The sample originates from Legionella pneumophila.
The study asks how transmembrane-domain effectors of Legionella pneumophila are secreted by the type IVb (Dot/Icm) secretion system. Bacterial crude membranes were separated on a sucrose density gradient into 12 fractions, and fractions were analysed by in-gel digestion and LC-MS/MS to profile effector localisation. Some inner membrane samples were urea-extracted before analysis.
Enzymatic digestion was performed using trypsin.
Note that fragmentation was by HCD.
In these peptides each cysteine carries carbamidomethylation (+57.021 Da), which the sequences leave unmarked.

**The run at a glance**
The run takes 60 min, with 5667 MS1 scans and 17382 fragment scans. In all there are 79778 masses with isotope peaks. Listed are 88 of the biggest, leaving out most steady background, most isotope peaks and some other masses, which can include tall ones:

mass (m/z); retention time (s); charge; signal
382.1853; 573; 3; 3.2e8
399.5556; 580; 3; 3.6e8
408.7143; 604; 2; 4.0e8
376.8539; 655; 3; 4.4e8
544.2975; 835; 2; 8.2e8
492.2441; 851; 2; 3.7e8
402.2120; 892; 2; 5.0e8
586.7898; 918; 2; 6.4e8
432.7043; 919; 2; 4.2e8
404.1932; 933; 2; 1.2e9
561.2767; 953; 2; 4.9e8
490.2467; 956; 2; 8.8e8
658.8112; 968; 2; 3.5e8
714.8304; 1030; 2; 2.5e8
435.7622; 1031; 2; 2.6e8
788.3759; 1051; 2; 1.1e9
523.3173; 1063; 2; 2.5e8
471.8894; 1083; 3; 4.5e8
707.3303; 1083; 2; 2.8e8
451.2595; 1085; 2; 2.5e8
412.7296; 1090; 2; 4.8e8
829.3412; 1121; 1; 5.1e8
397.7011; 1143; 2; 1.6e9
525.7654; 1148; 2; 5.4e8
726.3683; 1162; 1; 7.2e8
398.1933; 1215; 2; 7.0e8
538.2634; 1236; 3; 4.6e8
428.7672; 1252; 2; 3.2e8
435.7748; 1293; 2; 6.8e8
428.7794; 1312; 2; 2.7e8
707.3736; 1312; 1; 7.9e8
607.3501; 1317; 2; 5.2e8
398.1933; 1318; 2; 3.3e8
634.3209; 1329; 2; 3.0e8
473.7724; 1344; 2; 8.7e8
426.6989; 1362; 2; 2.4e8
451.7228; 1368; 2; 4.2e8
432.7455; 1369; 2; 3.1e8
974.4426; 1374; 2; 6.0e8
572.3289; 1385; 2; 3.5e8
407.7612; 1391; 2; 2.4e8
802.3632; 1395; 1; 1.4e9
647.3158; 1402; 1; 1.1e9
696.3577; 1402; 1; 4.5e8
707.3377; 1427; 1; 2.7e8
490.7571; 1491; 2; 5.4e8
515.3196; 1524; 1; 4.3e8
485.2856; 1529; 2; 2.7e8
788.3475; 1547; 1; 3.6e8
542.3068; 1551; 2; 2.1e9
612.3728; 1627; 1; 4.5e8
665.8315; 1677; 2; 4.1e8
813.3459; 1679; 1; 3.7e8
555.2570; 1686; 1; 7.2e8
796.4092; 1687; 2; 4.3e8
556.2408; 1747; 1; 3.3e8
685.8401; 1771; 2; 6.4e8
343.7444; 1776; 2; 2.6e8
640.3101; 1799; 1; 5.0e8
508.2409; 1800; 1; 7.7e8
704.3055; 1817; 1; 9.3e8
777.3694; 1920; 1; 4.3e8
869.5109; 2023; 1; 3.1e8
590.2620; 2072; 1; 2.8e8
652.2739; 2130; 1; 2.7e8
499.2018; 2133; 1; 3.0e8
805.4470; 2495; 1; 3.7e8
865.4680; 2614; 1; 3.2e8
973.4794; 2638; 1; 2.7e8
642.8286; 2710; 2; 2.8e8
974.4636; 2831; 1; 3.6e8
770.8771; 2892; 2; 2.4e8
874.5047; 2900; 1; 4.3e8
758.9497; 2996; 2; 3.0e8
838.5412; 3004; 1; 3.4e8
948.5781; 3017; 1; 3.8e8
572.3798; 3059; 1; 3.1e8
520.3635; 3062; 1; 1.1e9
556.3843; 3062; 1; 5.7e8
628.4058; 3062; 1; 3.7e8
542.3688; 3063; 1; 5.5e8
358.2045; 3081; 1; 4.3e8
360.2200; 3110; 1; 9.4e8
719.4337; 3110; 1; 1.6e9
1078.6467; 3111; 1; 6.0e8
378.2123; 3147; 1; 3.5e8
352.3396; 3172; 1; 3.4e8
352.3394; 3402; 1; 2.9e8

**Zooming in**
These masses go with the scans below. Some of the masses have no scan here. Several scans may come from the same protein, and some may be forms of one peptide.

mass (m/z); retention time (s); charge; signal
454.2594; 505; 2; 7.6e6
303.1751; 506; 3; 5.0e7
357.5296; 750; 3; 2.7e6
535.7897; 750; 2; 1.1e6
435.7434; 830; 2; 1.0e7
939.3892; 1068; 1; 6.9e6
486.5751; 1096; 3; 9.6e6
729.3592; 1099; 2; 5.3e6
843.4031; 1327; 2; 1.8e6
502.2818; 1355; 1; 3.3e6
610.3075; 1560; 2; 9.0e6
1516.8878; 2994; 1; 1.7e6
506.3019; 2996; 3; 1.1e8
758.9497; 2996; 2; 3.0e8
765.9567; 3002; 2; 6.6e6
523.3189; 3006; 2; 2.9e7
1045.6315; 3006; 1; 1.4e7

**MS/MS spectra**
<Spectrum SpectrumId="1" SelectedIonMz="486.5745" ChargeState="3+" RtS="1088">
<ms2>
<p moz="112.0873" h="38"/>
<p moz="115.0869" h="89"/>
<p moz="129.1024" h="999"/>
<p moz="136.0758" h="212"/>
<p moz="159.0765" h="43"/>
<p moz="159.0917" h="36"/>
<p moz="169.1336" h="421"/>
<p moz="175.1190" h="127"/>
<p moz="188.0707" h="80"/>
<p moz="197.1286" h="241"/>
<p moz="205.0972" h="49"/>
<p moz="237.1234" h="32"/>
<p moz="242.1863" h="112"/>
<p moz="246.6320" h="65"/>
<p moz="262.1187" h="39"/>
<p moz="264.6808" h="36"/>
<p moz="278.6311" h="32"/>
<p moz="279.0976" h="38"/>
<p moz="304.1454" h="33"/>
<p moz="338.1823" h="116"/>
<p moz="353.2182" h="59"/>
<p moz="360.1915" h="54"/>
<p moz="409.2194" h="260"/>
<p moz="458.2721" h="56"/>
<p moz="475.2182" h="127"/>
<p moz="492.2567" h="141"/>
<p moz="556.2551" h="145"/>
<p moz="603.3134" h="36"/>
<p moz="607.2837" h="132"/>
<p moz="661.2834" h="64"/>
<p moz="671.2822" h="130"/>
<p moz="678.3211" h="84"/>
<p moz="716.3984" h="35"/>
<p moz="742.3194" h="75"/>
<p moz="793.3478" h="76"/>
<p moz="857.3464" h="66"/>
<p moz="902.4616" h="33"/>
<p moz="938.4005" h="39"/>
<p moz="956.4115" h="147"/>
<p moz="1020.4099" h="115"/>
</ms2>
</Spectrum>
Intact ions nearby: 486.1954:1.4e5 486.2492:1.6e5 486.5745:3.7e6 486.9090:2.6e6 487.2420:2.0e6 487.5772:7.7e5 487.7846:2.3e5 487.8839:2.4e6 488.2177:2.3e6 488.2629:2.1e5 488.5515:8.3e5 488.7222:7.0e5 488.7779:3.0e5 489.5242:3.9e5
Putative peptide: LKPVYDADM(+15.99)AYR (0.98)
From: Major outer membrane protein (JBJ86_03440, A0AAN5SZX1)
Matched peaks: 112.0873 = Imm-R-NH3, 136.0758 = Imm-Y, 175.1190 = y1, 242.1863 = b2, 246.6320 = y4-CH4SO^2+, 278.6311 = y4^2+, 338.1823 = y2, 360.1915 = internal PVY, 409.2194 = y3, 475.2182 = internal PVYD, 492.2567 = y4-CH4SO, 556.2551 = y4, 607.2837 = y5-CH4SO, 661.2834 = internal PVYDAD, 671.2822 = y5, 678.3211 = y6-CH4SO, 716.3984 = b6, 742.3194 = y6, 793.3478 = y7-CH4SO, 857.3464 = y7, 902.4616 = b8, 956.4115 = y8-CH4SO, 1020.4099 = y8

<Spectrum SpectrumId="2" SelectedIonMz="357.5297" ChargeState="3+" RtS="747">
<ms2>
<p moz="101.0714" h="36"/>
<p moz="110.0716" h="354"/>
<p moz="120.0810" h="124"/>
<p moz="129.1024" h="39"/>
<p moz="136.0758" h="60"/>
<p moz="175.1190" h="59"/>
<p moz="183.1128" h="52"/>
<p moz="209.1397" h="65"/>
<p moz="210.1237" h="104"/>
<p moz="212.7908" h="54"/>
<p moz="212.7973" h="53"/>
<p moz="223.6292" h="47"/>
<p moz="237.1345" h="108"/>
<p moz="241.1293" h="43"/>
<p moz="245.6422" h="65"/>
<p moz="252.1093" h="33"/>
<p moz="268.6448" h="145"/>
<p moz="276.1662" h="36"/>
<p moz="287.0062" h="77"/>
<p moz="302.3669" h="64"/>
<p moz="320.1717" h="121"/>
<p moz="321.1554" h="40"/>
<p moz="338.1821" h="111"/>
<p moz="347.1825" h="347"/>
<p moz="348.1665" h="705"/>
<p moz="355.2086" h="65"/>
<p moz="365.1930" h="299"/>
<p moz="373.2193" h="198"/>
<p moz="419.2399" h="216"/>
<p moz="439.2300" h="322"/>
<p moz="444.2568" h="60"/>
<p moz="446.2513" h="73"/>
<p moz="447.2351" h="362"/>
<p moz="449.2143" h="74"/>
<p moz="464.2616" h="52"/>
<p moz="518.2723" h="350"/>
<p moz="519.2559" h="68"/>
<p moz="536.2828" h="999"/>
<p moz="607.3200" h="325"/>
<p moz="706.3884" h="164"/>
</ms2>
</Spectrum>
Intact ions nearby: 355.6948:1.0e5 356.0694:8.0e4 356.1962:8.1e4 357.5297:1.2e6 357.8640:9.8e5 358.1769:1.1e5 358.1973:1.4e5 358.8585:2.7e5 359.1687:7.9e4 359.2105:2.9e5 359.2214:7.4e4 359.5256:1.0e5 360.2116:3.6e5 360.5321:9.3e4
Putative peptide: QVHVAPTRY (0.99)
From: Major outer membrane protein (JBJ86_03440, A0AAN5SZX1)
Matched peaks: 101.0714 = a1, 110.0716 = Imm-H, 136.0758 = Imm-Y, 209.1397 = internal VH-CO, 210.1237 = b2-H2O, 223.6292 = b4-H2O^2+, 237.1345 = internal VH, 268.6448 = y4^2+, 320.1717 = y2-H2O, 321.1554 = y2-NH3, 338.1821 = y2, 347.1825 = b3-H2O, 348.1665 = b3-NH3, 355.2086 = internal PTR, 365.1930 = b3, 439.2300 = y3, 446.2513 = b4-H2O, 447.2351 = b4-NH3, 464.2616 = b4, 518.2723 = b5-NH3, 519.2559 = y4-NH3, 536.2828 = y4, 607.3200 = y5, 706.3884 = y6

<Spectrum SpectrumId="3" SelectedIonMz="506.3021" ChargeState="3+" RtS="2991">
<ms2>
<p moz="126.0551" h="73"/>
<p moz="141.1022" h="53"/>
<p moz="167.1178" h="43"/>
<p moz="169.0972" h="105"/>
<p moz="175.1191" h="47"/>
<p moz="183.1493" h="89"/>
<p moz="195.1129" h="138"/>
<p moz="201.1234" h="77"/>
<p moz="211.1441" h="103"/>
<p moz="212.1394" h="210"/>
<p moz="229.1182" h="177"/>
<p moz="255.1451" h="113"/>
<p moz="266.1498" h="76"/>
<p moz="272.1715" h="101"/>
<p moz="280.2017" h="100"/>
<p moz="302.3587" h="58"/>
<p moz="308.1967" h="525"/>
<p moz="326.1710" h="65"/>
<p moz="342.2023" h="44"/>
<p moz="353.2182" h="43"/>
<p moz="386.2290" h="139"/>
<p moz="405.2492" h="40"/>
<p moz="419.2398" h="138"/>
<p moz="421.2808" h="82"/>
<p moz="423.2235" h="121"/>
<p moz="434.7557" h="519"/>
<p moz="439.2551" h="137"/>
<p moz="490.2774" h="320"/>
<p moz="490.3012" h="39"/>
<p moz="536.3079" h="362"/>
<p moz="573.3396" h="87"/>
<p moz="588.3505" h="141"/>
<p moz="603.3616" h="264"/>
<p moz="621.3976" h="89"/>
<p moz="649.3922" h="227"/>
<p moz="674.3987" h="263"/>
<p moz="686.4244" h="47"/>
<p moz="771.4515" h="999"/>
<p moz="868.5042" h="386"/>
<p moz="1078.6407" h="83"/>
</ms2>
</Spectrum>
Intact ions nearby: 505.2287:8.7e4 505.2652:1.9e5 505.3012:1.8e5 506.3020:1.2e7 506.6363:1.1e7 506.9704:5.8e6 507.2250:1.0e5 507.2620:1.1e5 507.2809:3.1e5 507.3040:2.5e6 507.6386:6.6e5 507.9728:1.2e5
Putative peptide: IDIPPLPPALAFPR (0.99)
From: a variant or close relative of Major outer membrane protein (JBJ86_03440, A0AAN5SZX1)
Matched peaks: 141.1022 = internal PA-CO, 167.1178 = internal PP-CO, 169.0972 = internal PA, 175.1191 = y1, 183.1493 = internal IP-CO, 195.1129 = internal PP, 201.1234 = a2, 211.1441 = internal IP, 229.1182 = b2, 255.1451 = y2-NH3, 266.1498 = internal PPA, 272.1715 = y2, 308.1967 = internal IPP, 326.1710 = internal DIP, 342.2023 = b3, 353.2182 = internal PALA, 386.2290 = y7^2+, 405.2492 = internal PPLP, 419.2398 = y3, 421.2808 = internal IPPL, 423.2235 = internal DIPP, 434.7557 = y8^2+, 439.2551 = b4, 490.2774 = y4, 536.3079 = b5, 573.3396 = internal PPLPPA, 588.3505 = y11^2+, 603.3616 = y5, 621.3976 = a6, 649.3922 = b6, 674.3987 = y6, 771.4515 = y7, 868.5042 = y8, 1078.6407 = y10

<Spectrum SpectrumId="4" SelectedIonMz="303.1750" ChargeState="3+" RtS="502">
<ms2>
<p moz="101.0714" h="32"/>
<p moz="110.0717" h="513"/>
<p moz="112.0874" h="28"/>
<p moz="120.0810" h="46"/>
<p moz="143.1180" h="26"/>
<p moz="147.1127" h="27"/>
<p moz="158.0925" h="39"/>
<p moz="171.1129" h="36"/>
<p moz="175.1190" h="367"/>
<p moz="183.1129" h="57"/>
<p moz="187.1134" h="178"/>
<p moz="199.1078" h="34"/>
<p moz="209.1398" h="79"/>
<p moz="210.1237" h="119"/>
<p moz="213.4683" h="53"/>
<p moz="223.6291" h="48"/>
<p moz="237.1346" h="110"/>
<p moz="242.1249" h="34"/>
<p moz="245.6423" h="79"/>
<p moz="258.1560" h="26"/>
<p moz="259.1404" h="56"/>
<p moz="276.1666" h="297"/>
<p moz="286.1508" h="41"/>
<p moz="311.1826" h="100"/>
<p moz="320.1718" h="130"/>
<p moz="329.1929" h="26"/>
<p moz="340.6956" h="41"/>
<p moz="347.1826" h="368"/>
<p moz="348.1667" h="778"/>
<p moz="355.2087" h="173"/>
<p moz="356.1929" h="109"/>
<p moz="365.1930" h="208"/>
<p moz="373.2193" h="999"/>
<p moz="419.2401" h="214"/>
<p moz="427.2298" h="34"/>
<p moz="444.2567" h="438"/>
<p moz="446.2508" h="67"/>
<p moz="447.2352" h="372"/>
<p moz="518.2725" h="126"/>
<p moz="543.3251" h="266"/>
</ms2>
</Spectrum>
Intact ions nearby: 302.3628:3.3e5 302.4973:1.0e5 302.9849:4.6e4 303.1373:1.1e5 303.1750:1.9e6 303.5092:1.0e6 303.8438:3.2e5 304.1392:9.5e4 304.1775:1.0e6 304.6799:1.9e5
Relative to scan 2, the neutral mass is about 163.06 Da lighter. Shared peaks include that scan's b3. Moved by the same mass, divided by the ion's charge: scan 2's y2 to 175.1190 (y1 here), y3 to 276.1666 (y2 here), y4 to 373.2193 (y3 here), y4^2+ to 187.1134 (y3^2+ here), y5 to 444.2567 (y4 here).
Putative peptide: QVHVAPTR (0.99)
From: Major outer membrane protein (JBJ86_03440, A0AAN5SZX1)
Matched peaks: 101.0714 = a1, 110.0717 = Imm-H, 112.0874 = Imm-R-NH3, 143.1180 = internal VA-CO, 158.0925 = y1-NH3, 171.1129 = internal VA, 175.1190 = y1, 187.1134 = y3^2+, 199.1078 = internal PT, 209.1398 = internal VH-CO, 210.1237 = b2-H2O, 223.6291 = b4-H2O^2+, 237.1346 = internal VH, 258.1560 = y2-H2O, 259.1404 = y2-NH3, 276.1666 = y2, 340.6956 = y6^2+, 347.1826 = b3-H2O, 348.1667 = b3-NH3, 355.2087 = y3-H2O, 356.1929 = y3-NH3, 365.1930 = b3, 373.2193 = y3, 427.2298 = y4-NH3, 444.2567 = y4, 446.2508 = b4-H2O, 447.2352 = b4-NH3, 518.2725 = b5-NH3, 543.3251 = y5

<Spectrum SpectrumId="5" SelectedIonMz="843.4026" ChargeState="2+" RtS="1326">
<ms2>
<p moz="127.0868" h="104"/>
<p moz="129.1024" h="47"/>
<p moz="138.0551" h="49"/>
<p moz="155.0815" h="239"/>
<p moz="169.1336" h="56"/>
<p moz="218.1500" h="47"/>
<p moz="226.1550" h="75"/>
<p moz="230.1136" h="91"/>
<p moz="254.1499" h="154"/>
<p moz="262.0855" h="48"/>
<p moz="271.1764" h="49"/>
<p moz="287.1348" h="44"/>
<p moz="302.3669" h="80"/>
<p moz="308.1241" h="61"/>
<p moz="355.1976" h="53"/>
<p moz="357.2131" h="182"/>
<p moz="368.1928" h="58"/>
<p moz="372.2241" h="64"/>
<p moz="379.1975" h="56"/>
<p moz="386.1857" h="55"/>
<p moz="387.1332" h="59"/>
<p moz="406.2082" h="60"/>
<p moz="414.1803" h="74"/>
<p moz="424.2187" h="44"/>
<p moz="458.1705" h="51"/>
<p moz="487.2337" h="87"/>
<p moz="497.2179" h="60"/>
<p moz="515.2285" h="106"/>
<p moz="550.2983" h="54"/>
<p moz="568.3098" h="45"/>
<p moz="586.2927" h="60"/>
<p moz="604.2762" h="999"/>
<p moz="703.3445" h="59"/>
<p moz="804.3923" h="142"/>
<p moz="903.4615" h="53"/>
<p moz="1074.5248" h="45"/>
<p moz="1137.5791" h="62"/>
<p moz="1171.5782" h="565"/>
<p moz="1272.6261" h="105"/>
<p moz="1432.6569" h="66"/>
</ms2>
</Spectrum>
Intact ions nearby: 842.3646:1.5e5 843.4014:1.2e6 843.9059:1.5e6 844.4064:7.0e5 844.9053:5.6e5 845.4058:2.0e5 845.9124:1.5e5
Putative peptide: GPVCTPGNVTVPCEAK (0.99)
From: Major outer membrane protein (JBJ86_03440, A0AAN5SZX1)
Matched peaks: 127.0868 = a2, 129.1024 = y1-H2O, 155.0815 = b2, 218.1500 = y2, 226.1550 = a3, 254.1499 = b3, 262.0855 = internal CT, 368.1928 = internal PGNV, 386.1857 = a4, 387.1332 = internal PCE, 414.1803 = b4, 458.1705 = internal PCEA, 487.2337 = a5, 497.2179 = b5-H2O, 515.2285 = b5, 568.3098 = internal PGNVTV, 586.2927 = y11^2+, 604.2762 = y5, 703.3445 = y6, 804.3923 = y7, 903.4615 = y8, 1074.5248 = y10, 1171.5782 = y11, 1272.6261 = y12, 1432.6569 = y13

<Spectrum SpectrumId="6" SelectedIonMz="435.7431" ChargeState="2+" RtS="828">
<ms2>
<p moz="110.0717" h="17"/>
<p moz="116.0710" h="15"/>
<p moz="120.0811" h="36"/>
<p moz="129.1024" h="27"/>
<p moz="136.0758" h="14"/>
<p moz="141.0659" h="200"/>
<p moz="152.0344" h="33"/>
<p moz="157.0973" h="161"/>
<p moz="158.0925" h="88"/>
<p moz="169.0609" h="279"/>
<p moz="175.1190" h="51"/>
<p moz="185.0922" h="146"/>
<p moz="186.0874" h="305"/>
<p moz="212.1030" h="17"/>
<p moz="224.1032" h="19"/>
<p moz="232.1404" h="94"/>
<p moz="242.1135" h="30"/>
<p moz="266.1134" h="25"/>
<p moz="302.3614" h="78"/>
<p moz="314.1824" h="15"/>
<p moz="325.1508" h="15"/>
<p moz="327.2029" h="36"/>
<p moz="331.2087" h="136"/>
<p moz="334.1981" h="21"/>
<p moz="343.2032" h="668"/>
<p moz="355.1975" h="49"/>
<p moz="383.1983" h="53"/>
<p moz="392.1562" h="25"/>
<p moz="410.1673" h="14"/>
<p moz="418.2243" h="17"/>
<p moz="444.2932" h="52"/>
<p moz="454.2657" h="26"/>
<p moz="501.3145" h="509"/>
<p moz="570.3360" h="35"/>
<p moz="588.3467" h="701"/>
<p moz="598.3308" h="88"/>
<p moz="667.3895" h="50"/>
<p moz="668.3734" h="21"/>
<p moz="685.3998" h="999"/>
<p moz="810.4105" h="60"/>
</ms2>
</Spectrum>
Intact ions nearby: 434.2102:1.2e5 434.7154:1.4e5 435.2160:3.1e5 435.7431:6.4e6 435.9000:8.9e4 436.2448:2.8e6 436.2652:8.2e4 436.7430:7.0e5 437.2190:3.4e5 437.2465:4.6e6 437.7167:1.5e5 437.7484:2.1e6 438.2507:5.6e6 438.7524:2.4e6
Putative peptide: ANPSGLVGR (0.99)
From: Major outer membrane protein (JBJ86_03440, A0AAN5SZX1)
Matched peaks: 129.1024 = internal VG-CO, 157.0973 = internal VG, 158.0925 = a2, 169.0609 = b2-NH3, 175.1190 = y1, 185.0922 = internal PS, 186.0874 = b2, 212.1030 = internal NP, 224.1032 = internal PSG-H2O, 232.1404 = y2, 242.1135 = internal PSG, 266.1134 = b3-NH3, 314.1824 = y3-NH3, 327.2029 = internal GLVG, 331.2087 = y3, 334.1981 = y7-H2O^2+, 343.2032 = y7^2+, 355.1975 = internal PSGL, 410.1673 = b5-NH3, 444.2932 = y4, 454.2657 = internal PSGLV, 501.3145 = y5, 570.3360 = y6-H2O, 588.3467 = y6, 667.3895 = y7-H2O, 668.3734 = y7-NH3, 685.3998 = y7

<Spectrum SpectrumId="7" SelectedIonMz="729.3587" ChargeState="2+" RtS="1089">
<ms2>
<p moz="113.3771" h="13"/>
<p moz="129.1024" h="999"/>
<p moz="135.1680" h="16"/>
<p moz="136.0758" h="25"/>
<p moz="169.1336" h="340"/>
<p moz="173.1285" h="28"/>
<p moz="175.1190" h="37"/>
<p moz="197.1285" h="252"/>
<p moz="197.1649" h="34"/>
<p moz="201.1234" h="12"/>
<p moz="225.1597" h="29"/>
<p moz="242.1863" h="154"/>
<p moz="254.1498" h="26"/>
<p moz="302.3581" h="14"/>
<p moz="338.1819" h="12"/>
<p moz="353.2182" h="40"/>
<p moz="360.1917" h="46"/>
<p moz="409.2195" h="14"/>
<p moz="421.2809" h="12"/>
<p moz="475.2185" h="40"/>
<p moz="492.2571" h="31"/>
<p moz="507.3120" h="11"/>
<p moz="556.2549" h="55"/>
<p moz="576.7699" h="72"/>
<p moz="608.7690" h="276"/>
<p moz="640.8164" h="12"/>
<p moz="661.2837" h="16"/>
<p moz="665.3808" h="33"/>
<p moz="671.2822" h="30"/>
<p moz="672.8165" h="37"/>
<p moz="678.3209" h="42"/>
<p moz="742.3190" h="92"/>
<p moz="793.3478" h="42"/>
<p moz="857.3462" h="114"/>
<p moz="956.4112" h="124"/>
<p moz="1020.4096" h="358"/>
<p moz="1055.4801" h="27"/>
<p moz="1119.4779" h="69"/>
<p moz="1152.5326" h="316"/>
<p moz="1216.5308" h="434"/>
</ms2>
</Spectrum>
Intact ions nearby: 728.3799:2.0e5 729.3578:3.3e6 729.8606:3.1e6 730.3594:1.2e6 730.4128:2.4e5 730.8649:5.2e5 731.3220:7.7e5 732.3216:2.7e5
Same neutral mass as scan 1, in a different charge state and at about the same time. Shared peaks include that scan's y1, y2, y3, y4, y5, y6, y7 and y8.
Putative peptide: LKPVYDADM(+15.99)AYR (0.99)
From: Major outer membrane protein (JBJ86_03440, A0AAN5SZX1)
Matched peaks: 136.0758 = Imm-Y, 169.1336 = internal PV-CO, 175.1190 = y1, 197.1285 = internal PV, 225.1597 = b2-NH3, 242.1863 = b2, 338.1819 = y2, 360.1917 = internal PVY, 409.2195 = y3, 421.2809 = b4-NH3, 475.2185 = internal PVYD, 492.2571 = y4-CH4SO, 556.2549 = y4, 576.7699 = y10-CH4SO^2+, 608.7690 = y10^2+, 640.8164 = y11-CH4SO^2+, 661.2837 = internal PVYDAD, 671.2822 = y5, 672.8165 = y11^2+, 678.3209 = y6-CH4SO, 742.3190 = y6, 793.3478 = y7-CH4SO, 857.3462 = y7, 956.4112 = y8-CH4SO, 1020.4096 = y8, 1055.4801 = y9-CH4SO, 1119.4779 = y9, 1152.5326 = y10-CH4SO, 1216.5308 = y10

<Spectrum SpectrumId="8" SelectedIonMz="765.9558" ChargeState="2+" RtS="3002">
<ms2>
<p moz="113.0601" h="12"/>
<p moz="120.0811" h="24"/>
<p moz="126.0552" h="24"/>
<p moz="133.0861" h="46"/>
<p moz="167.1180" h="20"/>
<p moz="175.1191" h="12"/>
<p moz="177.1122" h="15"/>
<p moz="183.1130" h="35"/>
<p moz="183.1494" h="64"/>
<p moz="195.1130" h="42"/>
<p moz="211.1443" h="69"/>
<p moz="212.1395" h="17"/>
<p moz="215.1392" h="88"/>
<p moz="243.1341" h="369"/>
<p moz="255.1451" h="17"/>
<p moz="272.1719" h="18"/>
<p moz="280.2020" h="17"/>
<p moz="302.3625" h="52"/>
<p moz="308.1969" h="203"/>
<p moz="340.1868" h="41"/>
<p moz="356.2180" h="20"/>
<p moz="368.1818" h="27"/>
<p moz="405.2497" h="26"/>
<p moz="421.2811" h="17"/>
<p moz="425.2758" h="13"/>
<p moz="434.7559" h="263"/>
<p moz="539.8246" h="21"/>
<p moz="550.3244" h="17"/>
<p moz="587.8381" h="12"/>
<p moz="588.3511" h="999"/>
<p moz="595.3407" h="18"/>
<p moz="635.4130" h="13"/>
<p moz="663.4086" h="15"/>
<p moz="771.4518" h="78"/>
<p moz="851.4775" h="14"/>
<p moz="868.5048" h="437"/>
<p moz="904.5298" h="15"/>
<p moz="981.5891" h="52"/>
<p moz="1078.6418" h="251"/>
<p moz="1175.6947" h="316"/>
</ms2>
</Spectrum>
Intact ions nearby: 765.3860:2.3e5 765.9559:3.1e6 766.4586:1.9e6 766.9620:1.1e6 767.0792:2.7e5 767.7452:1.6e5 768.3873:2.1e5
Putative peptide: no reliable match

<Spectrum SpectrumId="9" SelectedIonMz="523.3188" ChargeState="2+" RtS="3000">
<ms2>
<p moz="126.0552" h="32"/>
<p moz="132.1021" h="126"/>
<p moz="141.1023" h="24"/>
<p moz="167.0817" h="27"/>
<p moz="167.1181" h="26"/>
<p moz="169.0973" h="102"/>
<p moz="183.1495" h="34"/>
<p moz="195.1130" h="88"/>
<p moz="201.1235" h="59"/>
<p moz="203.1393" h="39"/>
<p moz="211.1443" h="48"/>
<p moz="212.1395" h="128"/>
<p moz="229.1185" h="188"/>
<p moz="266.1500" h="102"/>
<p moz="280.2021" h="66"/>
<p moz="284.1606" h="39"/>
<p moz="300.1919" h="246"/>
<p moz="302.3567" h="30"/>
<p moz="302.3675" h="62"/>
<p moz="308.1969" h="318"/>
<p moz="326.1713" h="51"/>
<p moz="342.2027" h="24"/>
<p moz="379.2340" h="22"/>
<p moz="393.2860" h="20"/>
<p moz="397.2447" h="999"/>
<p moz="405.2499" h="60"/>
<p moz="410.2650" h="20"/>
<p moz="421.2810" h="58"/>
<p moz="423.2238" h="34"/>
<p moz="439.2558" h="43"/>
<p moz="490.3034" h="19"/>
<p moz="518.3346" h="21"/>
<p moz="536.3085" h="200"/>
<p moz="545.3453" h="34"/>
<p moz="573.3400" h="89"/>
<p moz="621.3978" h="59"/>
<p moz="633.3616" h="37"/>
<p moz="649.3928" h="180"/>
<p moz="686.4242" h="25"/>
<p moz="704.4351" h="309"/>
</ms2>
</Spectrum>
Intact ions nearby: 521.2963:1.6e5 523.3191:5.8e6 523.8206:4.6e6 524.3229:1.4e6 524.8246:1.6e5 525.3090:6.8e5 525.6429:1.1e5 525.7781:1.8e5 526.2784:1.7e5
Compared with scan 3, the neutral mass is about 471.26 Da lighter. Shared peaks include scan 3's b2, b3, b4, b5 and b6. Shifted by that mass: that scan's y5 to 132.1021 (y1 here), y6 to 203.1393 (y2 here), y7 to 300.1919 (y3 here), y8 to 397.2447 (y4 here).
Putative peptide: IDIPPLPPAL (0.99)
From: Major outer membrane protein (JBJ86_03440, A0AAN5SZX1)
Matched peaks: 132.1021 = y1, 141.1023 = internal PA-CO, 167.1181 = internal PP-CO, 169.0973 = internal PA, 183.1495 = internal IP-CO, 195.1130 = internal PP, 201.1235 = a2, 203.1393 = y2, 211.1443 = internal IP, 229.1185 = b2, 266.1500 = internal PPA, 300.1919 = y3, 308.1969 = internal IPP, 326.1713 = internal DIP, 342.2027 = b3, 379.2340 = y4-H2O, 397.2447 = y4, 405.2499 = internal PPLP, 421.2810 = internal IPPL, 423.2238 = internal DIPP, 439.2558 = b4, 536.3085 = b5, 573.3400 = internal PPLPPA, 621.3978 = a6, 649.3928 = b6, 704.4351 = y7

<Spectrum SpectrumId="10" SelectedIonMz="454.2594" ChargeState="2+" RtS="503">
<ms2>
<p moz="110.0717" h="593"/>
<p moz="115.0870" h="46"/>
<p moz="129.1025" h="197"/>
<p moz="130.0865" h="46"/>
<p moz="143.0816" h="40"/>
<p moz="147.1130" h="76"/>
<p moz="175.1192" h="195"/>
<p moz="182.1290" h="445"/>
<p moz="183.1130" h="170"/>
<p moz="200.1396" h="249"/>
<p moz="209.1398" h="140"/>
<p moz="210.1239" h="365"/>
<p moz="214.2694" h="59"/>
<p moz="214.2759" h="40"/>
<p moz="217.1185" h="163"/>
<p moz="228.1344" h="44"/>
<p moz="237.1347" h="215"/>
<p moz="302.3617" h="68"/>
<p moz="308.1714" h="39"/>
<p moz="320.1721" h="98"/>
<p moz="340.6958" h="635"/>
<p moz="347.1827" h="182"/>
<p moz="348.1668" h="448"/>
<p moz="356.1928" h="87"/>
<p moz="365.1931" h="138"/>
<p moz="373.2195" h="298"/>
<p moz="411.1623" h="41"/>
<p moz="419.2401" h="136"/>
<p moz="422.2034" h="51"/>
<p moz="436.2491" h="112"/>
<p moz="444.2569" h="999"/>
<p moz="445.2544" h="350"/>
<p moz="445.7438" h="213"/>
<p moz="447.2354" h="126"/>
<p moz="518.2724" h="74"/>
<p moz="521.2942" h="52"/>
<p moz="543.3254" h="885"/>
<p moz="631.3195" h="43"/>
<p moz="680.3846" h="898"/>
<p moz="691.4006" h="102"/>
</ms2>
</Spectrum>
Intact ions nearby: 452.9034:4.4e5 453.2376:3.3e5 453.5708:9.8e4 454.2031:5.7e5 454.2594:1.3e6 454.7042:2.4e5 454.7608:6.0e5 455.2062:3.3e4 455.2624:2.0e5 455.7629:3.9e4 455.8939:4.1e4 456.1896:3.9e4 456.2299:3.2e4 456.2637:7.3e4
The same neutral mass as scan 4, in a different charge state and at about the same time. Shared peaks include scan 4's b3, y1, y3, y4, y5 and y6^2+.
Putative peptide: QVHVAPTR (0.99)
From: Major outer membrane protein (JBJ86_03440, A0AAN5SZX1)
Matched peaks: 110.0717 = Imm-H, 175.1192 = y1, 200.1396 = a2, 209.1398 = internal VH-CO, 210.1239 = b2-H2O, 228.1344 = b2, 237.1347 = internal VH, 308.1714 = internal HVA, 340.6958 = y6^2+, 347.1827 = b3-H2O, 348.1668 = b3-NH3, 356.1928 = y3-NH3, 365.1931 = b3, 373.2195 = y3, 444.2569 = y4, 445.2544 = parent-H2O^2+, 445.7438 = parent-NH3^2+, 447.2354 = b4-NH3, 518.2724 = b5-NH3, 543.3254 = y5, 680.3846 = y6

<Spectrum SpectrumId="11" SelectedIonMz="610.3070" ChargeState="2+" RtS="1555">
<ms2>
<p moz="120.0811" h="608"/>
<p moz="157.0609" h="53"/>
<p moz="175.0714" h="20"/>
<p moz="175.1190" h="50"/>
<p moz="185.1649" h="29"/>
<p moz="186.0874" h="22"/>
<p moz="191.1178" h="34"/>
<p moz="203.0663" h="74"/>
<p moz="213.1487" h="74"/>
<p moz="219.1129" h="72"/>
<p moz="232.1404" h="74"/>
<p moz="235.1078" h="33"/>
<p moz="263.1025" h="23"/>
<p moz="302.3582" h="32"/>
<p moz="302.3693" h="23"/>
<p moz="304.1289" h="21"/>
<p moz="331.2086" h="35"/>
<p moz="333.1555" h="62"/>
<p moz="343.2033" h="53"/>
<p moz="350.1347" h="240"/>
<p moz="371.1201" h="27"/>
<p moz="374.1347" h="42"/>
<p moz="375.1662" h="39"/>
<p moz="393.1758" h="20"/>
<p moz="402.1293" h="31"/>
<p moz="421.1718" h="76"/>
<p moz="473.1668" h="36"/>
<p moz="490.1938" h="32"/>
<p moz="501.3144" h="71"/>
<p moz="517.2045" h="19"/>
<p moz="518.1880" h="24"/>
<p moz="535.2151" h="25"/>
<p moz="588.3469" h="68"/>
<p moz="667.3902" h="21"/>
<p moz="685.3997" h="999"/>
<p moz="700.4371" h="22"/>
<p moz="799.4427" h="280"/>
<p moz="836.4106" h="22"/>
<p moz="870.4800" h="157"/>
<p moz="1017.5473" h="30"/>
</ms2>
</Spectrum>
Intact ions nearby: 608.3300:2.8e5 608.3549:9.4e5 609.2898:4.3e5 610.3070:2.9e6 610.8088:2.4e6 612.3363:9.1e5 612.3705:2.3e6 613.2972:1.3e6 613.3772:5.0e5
Compared with scan 6, the neutral mass is about 349.13 Da heavier. The peaks in common include scan 6's y1, y2, y3, y5, y6, y7 and y7^2+. Shifted by that mass: that scan's b2 to 535.2151 (b5 here).
Putative peptide: SDFANPSGLVGR (0.99)
From: Major outer membrane protein (JBJ86_03440, A0AAN5SZX1)
Matched peaks: 120.0811 = Imm-F, 175.0714 = a2, 175.1190 = y1, 186.0874 = internal AN, 191.1178 = internal FA-CO, 203.0663 = b2, 219.1129 = internal FA, 232.1404 = y2, 235.1078 = internal DF-CO, 263.1025 = internal DF, 331.2086 = y3, 333.1555 = internal FAN, 343.2033 = y7^2+, 350.1347 = b3, 393.1758 = a4, 421.1718 = b4, 501.3144 = y5, 517.2045 = b5-H2O, 518.1880 = b5-NH3, 535.2151 = b5, 588.3469 = y6, 667.3902 = y7-H2O, 685.3997 = y7, 799.4427 = y8, 870.4800 = y9, 1017.5473 = y10

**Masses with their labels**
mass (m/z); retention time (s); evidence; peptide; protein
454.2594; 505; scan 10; QVHVAPTR; Major outer membrane protein (A0AAN5SZX1)
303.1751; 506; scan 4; QVHVAPTR; Major outer membrane protein (A0AAN5SZX1)
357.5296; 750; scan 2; QVHVAPTRY; Major outer membrane protein (A0AAN5SZX1)
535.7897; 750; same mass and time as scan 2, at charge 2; QVHVAPTRY; Major outer membrane protein (A0AAN5SZX1)
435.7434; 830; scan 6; ANPSGLVGR; Major outer membrane protein (A0AAN5SZX1)
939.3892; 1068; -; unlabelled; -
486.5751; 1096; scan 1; LKPVYDADM(+15.99)AYR; Major outer membrane protein (A0AAN5SZX1)
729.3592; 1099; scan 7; LKPVYDADM(+15.99)AYR; Major outer membrane protein (A0AAN5SZX1)
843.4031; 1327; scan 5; GPVCTPGNVTVPCEAK; Major outer membrane protein (A0AAN5SZX1)
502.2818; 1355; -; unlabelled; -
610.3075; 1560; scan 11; SDFANPSGLVGR; Major outer membrane protein (A0AAN5SZX1)
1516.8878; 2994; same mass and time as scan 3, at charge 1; IDIPPLPPALAFPR; a variant or close relative of Major outer membrane protein (A0AAN5SZX1)
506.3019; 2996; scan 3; IDIPPLPPALAFPR; a variant or close relative of Major outer membrane protein (A0AAN5SZX1)
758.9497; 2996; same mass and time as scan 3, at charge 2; IDIPPLPPALAFPR; a variant or close relative of Major outer membrane protein (A0AAN5SZX1)
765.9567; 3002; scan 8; unlabelled; -
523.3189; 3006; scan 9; IDIPPLPPAL; Major outer membrane protein (A0AAN5SZX1)
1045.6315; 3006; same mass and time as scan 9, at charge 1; IDIPPLPPAL; Major outer membrane protein (A0AAN5SZX1)

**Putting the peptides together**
- Scans 1, 2, 3, 4, 5, 6, 7, 9, 10 and 11: 8 peptides of Major outer membrane protein (JBJ86_03440, A0AAN5SZX1) or of its close relatives.